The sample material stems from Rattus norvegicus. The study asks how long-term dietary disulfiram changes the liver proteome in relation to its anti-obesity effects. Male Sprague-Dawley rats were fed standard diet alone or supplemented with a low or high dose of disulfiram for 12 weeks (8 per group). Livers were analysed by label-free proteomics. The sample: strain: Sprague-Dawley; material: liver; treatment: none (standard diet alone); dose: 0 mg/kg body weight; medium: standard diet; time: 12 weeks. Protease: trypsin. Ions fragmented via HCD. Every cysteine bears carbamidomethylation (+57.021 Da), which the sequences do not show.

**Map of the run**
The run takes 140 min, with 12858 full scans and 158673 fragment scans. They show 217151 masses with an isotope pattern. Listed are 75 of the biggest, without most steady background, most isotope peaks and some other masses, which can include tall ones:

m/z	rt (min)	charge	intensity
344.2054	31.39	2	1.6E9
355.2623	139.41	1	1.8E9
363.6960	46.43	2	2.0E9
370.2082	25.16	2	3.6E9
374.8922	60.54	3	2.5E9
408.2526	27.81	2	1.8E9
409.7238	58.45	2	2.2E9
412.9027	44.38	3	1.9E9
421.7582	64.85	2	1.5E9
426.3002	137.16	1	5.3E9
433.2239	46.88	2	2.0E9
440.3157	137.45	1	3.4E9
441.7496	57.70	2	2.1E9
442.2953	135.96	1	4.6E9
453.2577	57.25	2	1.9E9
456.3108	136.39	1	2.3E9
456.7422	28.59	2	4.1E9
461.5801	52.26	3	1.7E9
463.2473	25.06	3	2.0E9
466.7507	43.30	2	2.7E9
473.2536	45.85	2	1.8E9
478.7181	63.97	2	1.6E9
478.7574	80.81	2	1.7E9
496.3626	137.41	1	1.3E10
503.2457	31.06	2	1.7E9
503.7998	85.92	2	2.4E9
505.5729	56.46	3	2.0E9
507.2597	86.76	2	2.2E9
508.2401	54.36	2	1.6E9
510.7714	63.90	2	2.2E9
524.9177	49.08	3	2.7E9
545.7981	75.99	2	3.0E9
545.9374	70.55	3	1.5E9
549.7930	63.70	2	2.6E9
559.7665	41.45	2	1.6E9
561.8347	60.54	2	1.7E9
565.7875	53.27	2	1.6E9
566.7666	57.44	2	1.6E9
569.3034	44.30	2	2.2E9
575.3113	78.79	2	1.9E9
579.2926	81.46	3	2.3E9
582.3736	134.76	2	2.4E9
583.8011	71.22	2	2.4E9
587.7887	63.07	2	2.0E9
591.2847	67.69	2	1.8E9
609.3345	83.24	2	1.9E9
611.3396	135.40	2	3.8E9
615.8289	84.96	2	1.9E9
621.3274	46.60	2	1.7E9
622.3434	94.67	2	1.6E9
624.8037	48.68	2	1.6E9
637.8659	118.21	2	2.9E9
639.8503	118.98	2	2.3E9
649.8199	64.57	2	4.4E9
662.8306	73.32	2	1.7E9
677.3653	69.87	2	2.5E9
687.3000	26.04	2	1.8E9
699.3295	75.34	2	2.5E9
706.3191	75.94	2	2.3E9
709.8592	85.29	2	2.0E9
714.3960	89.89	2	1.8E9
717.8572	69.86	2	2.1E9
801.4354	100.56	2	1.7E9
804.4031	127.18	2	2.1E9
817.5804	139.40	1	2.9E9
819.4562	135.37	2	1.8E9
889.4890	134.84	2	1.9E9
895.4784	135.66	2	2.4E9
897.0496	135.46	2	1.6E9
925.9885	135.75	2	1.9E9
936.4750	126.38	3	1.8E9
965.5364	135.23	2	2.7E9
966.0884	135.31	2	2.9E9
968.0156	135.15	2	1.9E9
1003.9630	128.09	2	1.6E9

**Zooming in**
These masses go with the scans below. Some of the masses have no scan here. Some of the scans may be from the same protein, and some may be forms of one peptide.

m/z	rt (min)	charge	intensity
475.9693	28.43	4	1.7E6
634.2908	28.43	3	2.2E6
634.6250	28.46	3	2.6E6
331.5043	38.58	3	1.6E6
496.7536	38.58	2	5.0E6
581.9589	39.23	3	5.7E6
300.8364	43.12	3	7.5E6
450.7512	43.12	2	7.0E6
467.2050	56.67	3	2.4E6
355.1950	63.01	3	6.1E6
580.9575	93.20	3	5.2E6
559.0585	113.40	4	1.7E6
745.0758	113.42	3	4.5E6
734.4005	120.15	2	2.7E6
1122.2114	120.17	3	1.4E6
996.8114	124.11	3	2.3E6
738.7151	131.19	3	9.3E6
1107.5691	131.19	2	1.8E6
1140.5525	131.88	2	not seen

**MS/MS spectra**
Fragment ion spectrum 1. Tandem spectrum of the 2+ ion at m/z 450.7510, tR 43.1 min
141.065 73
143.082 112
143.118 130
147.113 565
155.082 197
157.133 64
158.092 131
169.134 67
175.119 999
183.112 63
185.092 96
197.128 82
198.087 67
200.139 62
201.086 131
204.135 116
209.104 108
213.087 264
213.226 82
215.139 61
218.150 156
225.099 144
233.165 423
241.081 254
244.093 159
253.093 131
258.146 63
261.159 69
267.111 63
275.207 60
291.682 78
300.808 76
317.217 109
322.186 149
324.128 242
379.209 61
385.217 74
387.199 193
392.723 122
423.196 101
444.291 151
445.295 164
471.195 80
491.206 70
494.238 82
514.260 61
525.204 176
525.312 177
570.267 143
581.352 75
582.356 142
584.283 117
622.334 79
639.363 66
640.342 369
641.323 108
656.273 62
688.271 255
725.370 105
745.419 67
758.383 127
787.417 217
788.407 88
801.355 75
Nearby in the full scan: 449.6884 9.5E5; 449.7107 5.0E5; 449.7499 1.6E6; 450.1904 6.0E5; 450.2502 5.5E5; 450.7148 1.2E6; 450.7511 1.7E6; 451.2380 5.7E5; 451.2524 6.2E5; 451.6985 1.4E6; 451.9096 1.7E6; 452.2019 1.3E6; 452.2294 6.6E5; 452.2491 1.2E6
Sequence: LFDHAVAK (99%)
Fragment ions: {"147.11": "y1", "218.15": "y2", "317.22": "y3", "525.31": "y5", "640.34": "y6", "787.42": "y7", "261.16": "b2", "584.28": "b5", "200.14": "y2-H2O", "622.33": "y6-H2O", "233.17": "a2", "324.13": "int(DHA)", "379.21": "int(HAVA)", "423.20": "int(DHAV)", "471.20": "int(FDHA)"}

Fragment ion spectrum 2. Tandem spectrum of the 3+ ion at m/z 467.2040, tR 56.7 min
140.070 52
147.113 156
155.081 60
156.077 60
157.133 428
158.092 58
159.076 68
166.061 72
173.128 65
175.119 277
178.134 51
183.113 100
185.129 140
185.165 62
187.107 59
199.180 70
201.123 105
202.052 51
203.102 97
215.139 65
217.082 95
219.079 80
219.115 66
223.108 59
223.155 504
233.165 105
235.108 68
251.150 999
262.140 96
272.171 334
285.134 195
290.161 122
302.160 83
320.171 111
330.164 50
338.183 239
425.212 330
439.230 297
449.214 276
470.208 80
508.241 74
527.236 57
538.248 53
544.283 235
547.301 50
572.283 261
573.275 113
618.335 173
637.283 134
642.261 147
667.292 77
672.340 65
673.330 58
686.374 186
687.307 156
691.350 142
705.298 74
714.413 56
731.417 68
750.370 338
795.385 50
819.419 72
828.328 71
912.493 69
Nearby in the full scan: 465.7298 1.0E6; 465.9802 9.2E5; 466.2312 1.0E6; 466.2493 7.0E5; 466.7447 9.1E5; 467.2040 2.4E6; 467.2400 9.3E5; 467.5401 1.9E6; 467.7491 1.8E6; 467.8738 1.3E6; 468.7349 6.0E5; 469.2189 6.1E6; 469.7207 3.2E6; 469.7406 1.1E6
Sequence: FHGGAGDADFSYR (99%)
Fragment ions: {"175.12": "y1", "338.18": "y2", "425.21": "y3", "572.28": "y4", "687.31": "y5", "285.13": "b2", "470.21": "b5", "527.24": "b6", "642.26": "b7", "828.33": "b9", "158.09": "y1-NH3", "320.17": "y2-H2O"}

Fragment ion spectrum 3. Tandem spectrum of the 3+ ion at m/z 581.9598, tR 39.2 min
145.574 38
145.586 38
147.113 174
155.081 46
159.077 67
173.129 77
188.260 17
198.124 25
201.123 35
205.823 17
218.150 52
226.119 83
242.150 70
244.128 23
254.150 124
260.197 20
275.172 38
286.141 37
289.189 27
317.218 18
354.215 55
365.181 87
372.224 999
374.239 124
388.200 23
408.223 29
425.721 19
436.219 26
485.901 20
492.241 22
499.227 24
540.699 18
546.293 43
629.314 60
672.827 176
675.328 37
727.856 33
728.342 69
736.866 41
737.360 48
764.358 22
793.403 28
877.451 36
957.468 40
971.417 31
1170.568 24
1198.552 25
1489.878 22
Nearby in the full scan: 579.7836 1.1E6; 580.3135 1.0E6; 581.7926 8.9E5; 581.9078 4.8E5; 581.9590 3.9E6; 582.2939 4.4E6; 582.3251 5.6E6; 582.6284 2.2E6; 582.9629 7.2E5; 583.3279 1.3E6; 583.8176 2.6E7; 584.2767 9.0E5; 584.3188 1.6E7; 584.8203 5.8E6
Sequence: ASLQSGSRPGQEGDGGLK (99%)
Fragment ions: {"147.11": "y1", "260.20": "y2", "317.22": "y3", "374.24": "y4", "546.29": "y6", "675.33": "y7", "957.47": "y10", "629.31": "y13(2+)", "672.83": "y14(2+)", "736.87": "y15(2+)", "793.40": "y16(2+)", "159.08": "b2", "727.86": "y15-H2O(2+)", "728.34": "y15-NH3(2+)", "254.15": "b3-H2O"}

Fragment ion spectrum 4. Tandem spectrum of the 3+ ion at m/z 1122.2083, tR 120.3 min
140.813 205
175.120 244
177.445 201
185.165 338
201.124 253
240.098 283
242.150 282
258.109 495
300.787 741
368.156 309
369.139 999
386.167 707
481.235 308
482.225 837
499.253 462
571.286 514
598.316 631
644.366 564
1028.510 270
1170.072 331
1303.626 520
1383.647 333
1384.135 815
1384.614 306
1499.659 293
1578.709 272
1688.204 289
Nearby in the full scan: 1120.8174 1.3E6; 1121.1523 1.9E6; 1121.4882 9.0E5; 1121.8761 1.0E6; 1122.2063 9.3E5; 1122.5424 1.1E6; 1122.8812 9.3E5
Sequence: QEQLVCPGNPGQLGLDDREPAGSWDLAVEGR selected as M+1 (90%)
Fragment ions: {"175.12": "y1", "644.37": "y6", "1028.51": "y19(2+)", "1303.63": "y25(2+)", "1383.65": "y26(2+)", "258.11": "b2", "386.17": "b3", "499.25": "b4", "598.32": "b5", "240.10": "b2-H2O", "368.16": "b3-H2O", "369.14": "b3-NH3", "481.24": "b4-H2O", "482.23": "b4-NH3", "242.15": "int(QL)"}

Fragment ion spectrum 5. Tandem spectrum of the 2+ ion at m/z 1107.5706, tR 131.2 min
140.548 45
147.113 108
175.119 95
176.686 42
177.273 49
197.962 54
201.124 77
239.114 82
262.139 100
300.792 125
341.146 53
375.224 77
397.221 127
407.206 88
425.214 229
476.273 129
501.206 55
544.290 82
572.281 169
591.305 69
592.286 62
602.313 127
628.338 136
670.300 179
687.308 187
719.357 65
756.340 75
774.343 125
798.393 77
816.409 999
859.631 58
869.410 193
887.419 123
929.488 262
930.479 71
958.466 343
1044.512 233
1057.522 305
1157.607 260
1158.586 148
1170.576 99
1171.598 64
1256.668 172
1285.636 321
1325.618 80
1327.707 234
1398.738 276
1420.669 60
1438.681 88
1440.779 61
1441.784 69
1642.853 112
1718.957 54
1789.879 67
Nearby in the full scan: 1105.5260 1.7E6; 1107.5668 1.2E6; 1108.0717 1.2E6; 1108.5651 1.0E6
Sequence: SVTHFDSLAVIDIPGADTLDK (99%)
Fragment ions: {"147.11": "y1", "262.14": "y2", "375.22": "y3", "476.27": "y4", "591.31": "y5", "719.36": "y7", "816.41": "y8", "929.49": "y9", "1044.51": "y10", "1157.61": "y11", "1256.67": "y12", "1327.71": "y13", "1440.78": "y14", "1642.85": "y16", "425.21": "b4", "572.28": "b5", "687.31": "b6", "774.34": "b7", "887.42": "b8", "958.47": "b9", "1057.52": "b10", "1285.64": "b12", "1398.74": "b13", "798.39": "y8-H2O", "407.21": "b4-H2O", "756.34": "b7-H2O", "869.41": "b8-H2O", "397.22": "a4", "544.29": "a5", "201.12": "int(VT)", "239.11": "int(TH)", "341.15": "int(PGAD)", "501.21": "int(THFD)", "1441.78": "y14 M+1"}

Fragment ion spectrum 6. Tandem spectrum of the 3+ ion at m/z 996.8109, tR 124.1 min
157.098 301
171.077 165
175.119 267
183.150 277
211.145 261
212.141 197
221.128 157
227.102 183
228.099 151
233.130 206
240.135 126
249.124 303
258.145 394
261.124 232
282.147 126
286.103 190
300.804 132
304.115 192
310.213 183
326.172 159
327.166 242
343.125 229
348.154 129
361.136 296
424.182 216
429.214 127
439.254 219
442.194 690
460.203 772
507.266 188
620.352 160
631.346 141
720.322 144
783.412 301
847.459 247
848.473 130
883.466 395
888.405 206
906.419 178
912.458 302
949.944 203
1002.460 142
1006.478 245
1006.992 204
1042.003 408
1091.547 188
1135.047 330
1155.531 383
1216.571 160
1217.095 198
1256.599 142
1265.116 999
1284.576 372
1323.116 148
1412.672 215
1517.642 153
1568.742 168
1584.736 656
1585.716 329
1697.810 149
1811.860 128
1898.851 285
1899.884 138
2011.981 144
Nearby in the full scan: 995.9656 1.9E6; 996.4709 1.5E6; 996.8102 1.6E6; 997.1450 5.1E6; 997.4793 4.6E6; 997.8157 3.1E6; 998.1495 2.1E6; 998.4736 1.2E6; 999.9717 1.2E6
Sequence: VGTSDPYSVALSNIGDKENEEYLNFAR (99%)
Fragment ions: {"175.12": "y1", "507.27": "y4", "620.35": "y5", "783.41": "y6", "912.46": "y7", "1155.53": "y9", "1284.58": "y10", "1412.67": "y11", "1584.74": "y13", "1697.81": "y14", "1811.86": "y15", "1898.85": "y16", "949.94": "y16(2+)", "2011.98": "y17", "1006.48": "y17(2+)", "1042.00": "y18(2+)", "1091.55": "y19(2+)", "1135.05": "y20(2+)", "1216.57": "y21(2+)", "1265.12": "y22(2+)", "157.10": "b2", "258.15": "b3", "460.20": "b5", "720.32": "b7", "906.42": "b9", "1256.60": "y22-NH3(2+)", "240.14": "b3-H2O", "327.17": "b4-H2O", "442.19": "b5-H2O", "888.41": "b9-H2O", "233.13": "int(PY-CO)", "261.12": "int(PY)", "286.10": "int(TSD-H2O)", "304.12": "int(TSD)", "348.15": "int(PYS)", "361.14": "int(GTSD)", "631.35": "int(PYSVAL)"}

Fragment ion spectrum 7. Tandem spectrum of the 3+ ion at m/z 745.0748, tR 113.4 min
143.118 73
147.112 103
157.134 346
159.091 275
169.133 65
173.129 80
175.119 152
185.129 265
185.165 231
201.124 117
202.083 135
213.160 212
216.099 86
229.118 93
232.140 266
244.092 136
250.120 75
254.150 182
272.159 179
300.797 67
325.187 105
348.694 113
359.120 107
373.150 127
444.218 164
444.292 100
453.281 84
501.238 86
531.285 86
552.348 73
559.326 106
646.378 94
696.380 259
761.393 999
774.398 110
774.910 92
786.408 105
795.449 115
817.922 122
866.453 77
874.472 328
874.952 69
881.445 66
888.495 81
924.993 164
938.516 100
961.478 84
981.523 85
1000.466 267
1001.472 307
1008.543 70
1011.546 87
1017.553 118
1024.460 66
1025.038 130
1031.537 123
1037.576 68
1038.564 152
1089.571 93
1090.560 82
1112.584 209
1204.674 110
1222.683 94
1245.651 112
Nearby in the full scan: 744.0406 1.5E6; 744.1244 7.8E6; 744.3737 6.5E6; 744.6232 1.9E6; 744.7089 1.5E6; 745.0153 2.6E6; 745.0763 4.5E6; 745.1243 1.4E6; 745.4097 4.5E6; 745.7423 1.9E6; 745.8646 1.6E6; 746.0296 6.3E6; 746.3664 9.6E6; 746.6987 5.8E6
Sequence: LASLTLSHNAITHLPENVFR (99%)
Fragment ions: {"175.12": "y1", "761.39": "y6", "874.47": "y7", "1011.55": "y8", "1112.58": "y9", "774.40": "y13(2+)", "817.92": "y14(2+)", "924.99": "y16(2+)", "981.52": "y17(2+)", "1025.04": "y18(2+)", "185.13": "b2", "272.16": "b3", "1008.54": "b10", "1222.68": "b12", "254.15": "b3-H2O", "1204.67": "b12-H2O", "157.13": "a2"}

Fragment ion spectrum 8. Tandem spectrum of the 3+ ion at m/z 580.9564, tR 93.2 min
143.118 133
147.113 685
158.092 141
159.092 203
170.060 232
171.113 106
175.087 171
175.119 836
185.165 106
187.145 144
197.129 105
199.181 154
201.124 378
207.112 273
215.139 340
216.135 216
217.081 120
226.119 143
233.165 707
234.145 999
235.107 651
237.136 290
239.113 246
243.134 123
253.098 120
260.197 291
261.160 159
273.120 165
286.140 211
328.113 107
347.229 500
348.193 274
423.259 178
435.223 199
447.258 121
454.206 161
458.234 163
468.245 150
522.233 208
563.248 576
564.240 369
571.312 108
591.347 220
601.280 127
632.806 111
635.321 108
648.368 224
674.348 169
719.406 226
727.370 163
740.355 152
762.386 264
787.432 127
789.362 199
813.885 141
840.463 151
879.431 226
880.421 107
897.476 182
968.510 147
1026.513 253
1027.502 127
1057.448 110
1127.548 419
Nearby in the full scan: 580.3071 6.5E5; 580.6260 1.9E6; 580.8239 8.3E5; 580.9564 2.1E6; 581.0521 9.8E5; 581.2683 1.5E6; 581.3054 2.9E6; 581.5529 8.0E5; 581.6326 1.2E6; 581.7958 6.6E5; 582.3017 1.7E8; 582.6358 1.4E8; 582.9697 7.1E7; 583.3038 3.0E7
Sequence: IFNTHTFCAGPAYLK selected as M+1 (99%)
Fragment ions: {"147.11": "y1", "260.20": "y2", "423.26": "y3", "591.35": "y5", "648.37": "y6", "719.41": "y7", "879.43": "y8", "1026.51": "y9", "1127.55": "y10", "632.81": "y11(2+)", "740.36": "y13(2+)", "813.89": "y14(2+)", "261.16": "b2", "458.23": "b4-H2O", "233.17": "a2", "226.12": "int(AGP)", "348.19": "int(AYL)"}

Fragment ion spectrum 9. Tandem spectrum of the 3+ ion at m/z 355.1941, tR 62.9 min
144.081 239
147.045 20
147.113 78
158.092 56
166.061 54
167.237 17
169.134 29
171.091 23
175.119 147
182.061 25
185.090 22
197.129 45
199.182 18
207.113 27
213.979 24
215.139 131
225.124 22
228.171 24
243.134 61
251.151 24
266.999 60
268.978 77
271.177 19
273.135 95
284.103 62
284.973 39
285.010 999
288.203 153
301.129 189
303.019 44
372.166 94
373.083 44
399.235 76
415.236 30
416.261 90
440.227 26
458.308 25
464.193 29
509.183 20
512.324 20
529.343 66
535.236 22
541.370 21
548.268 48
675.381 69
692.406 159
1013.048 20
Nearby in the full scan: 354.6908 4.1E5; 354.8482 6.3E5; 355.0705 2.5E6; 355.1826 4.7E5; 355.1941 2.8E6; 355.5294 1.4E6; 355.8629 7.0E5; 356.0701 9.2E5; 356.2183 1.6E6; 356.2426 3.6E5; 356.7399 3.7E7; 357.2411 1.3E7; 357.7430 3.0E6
Sequence: AYHYLQLR (99%)
Fragment ions: {"175.12": "y1", "288.20": "y2", "416.26": "y3", "529.34": "y4", "692.41": "y5", "415.24": "y6(2+)", "372.17": "b3", "158.09": "y1-NH3", "271.18": "y2-NH3", "399.24": "y3-NH3", "512.32": "y4-NH3", "675.38": "y5-NH3", "207.11": "a2", "464.19": "int(YHY)"}

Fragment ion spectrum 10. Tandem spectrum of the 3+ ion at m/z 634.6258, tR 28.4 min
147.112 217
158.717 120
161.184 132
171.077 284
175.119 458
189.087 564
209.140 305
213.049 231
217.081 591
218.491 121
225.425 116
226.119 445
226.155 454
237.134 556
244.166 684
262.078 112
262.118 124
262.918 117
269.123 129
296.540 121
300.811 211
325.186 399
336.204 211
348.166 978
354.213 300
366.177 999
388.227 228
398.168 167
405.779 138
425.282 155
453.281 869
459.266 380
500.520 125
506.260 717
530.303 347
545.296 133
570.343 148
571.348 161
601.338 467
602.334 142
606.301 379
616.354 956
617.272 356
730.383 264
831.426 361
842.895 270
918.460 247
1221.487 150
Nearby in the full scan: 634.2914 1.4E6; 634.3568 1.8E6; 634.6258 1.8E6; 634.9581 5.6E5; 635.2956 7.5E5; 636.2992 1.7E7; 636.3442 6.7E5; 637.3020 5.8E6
Sequence: TDSECRPHSTEAAAAAAR selected as M+1 (99%)
Fragment ions: {"175.12": "y1", "388.23": "y4", "459.27": "y5", "530.30": "y6", "601.34": "y7", "730.38": "y8", "831.43": "y9", "918.46": "y10", "842.90": "y16(2+)", "217.08": "b2", "189.09": "a2"}

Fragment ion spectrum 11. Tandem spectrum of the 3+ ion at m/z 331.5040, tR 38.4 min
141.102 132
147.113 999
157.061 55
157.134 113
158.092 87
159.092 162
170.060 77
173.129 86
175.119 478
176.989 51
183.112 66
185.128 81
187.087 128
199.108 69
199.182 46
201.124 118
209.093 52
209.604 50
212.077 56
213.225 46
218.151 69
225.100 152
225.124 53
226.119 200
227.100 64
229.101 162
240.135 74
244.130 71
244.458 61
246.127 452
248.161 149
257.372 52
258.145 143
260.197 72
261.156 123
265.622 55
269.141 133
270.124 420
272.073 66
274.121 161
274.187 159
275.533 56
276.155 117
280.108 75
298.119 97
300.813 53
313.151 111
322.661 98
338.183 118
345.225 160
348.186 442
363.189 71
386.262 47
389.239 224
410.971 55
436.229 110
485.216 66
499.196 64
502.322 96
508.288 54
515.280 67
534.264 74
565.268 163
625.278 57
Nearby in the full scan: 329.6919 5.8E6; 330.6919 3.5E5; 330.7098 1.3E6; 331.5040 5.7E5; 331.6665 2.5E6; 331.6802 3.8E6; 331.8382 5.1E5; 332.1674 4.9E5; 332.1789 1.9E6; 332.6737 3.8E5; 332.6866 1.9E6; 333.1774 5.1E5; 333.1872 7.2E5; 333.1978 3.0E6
Sequence: SHLM(+15.99)YAVR (99%)
Fragment ions: {"175.12": "y1", "274.19": "y2", "345.23": "y3", "508.29": "y4", "225.10": "b2", "338.18": "b3", "485.22": "b4", "158.09": "y1-NH3"}

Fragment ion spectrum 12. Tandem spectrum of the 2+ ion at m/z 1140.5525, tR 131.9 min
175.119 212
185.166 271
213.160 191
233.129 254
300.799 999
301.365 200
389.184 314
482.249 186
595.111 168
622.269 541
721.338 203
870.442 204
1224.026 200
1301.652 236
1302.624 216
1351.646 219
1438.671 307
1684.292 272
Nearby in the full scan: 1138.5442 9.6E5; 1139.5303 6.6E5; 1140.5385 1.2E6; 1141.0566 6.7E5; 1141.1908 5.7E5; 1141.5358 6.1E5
Sequence: unknown

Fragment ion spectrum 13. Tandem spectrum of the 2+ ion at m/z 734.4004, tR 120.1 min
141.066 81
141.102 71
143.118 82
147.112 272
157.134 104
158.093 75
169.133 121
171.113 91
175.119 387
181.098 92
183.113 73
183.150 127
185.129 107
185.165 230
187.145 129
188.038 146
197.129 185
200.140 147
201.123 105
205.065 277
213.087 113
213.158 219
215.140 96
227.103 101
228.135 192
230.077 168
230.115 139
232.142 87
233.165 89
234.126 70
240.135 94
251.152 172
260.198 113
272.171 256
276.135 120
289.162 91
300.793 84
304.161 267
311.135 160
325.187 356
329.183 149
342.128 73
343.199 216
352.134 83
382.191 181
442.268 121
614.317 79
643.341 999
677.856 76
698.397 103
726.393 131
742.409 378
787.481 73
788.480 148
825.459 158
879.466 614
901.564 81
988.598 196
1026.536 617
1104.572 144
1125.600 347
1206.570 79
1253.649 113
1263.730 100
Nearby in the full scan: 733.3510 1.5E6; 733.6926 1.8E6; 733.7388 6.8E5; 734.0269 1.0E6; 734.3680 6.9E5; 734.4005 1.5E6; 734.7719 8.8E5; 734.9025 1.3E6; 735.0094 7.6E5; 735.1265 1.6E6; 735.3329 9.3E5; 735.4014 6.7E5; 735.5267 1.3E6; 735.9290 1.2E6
Sequence: GM(+15.99)FQSLSSLQILK (90%)
Fragment ions: {"147.11": "y1", "260.20": "y2", "788.48": "y7", "901.56": "y8", "988.60": "y9", "1263.73": "y11", "205.07": "b2", "352.13": "b3", "141.07": "b2-CH4SO"}

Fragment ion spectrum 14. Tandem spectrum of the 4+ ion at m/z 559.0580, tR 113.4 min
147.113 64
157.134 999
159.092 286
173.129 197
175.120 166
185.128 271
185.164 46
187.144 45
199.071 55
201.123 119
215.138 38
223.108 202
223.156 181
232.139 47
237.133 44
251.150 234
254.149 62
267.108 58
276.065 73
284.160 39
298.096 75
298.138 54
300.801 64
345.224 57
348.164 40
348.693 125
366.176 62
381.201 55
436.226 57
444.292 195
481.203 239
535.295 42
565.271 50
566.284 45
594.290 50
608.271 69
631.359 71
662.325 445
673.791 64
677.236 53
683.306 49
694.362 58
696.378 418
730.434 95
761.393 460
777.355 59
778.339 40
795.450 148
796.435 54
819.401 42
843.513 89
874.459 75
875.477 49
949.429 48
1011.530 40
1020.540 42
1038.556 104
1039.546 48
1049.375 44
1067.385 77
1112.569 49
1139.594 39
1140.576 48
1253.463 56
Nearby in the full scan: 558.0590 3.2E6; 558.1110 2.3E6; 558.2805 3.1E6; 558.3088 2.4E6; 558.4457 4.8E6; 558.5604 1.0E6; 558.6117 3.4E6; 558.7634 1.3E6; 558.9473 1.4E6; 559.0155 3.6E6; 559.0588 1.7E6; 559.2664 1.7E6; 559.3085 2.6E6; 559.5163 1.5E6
The same neutral mass as scan 7, in a different charge state and at about the same time. Shared peaks include scan 7's b2, y1, y6, y8 and y9.
Sequence: LASLTLSHNAITHLPENVFR (90%)
Fragment ions: {"175.12": "y1", "535.30": "y4", "761.39": "y6", "381.20": "y6(2+)", "1011.53": "y8", "1112.57": "y9", "874.46": "y15(2+)", "185.13": "b2", "254.15": "b3-H2O", "157.13": "a2", "436.23": "int(HNAI)"}
Looks chimeric with: AISYCHETMTGWVHDVLGR, 4+, precursor 558.76. Ions: y2 232.14, y3 345.22, y4 444.29, y6 696.38, y10 1139.59

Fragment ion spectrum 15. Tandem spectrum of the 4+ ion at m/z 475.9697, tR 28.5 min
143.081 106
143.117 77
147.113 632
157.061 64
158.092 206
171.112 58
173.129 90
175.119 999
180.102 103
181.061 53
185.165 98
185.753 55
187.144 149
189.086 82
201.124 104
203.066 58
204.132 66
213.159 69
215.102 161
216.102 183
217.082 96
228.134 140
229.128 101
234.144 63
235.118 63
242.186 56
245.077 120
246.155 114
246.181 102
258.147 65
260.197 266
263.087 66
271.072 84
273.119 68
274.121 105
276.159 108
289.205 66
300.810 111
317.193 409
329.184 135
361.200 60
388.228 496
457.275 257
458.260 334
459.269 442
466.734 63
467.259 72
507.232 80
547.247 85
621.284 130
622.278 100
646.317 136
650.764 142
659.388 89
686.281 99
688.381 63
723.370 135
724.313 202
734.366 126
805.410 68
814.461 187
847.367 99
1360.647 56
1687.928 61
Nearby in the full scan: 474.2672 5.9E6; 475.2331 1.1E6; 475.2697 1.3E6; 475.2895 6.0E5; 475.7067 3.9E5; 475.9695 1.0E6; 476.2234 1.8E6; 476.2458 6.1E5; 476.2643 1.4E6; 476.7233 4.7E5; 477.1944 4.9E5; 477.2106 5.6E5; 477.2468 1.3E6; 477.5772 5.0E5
Sequence: TDSECRPHSTEAAAAAAR (90%)
Fragment ions: {"175.12": "y1", "246.16": "y2", "317.19": "y3", "388.23": "y4", "459.27": "y5", "217.08": "b2", "650.76": "b11(2+)", "686.28": "b12(2+)", "158.09": "y1-NH3", "229.13": "y2-NH3", "189.09": "a2"}

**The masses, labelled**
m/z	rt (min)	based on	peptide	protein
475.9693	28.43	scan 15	TDSECRPHSTEAAAAAAR	Clcc1
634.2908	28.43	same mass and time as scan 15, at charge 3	TDSECRPHSTEAAAAAAR	Clcc1
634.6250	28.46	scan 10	TDSECRPHSTEAAAAAAR selected as M+1	Clcc1
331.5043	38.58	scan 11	SHLM(+15.99)YAVR	Tsc22d1
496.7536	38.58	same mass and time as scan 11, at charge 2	SHLM(+15.99)YAVR	Tsc22d1
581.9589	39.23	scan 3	ASLQSGSRPGQEGDGGLK	Hexim1
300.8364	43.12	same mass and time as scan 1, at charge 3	LFDHAVAK	Acsl4
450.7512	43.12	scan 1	LFDHAVAK	Acsl4
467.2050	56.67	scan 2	FHGGAGDADFSYR	Clcc1
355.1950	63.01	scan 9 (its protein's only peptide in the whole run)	AYHYLQLR	Cox14 (rests on one peptide)
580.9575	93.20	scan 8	IFNTHTFCAGPAYLK selected as M+1	Cpn2
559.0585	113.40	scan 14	LASLTLSHNAITHLPENVFR	Cpn2
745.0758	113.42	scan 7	LASLTLSHNAITHLPENVFR	Cpn2
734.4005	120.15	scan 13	GM(+15.99)FQSLSSLQILK	Cpn2
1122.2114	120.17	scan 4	QEQLVCPGNPGQLGLDDREPAGSWDLAVEGR selected as M+1	Cpn2
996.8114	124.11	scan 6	VGTSDPYSVALSNIGDKENEEYLNFAR	Cybb
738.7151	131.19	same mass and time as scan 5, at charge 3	SVTHFDSLAVIDIPGADTLDK	Acsl4
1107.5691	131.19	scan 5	SVTHFDSLAVIDIPGADTLDK	Acsl4
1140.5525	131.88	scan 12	unknown	-

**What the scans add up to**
- Scans 1 and 5: 2 peptides of Long-chain-fatty-acid--CoA ligase 4 (Acsl4, O35547). These scans cover residues 61-89 of its 711 residues.
- Scans 2, 10 and 15: 2 peptides of Chloride channel CLIC-like protein 1 (Clcc1, Q9WU61). These scans cover residues 389-401 and 514-531 of its 541 residues.
- Scans 4, 7, 8, 13 and 14: 4 peptides of Carboxypeptidase N subunit 2 (Cpn2, A6JRV3). These scans cover residues 210-222, 338-357, 440-454 and 463-493 of its 565 residues.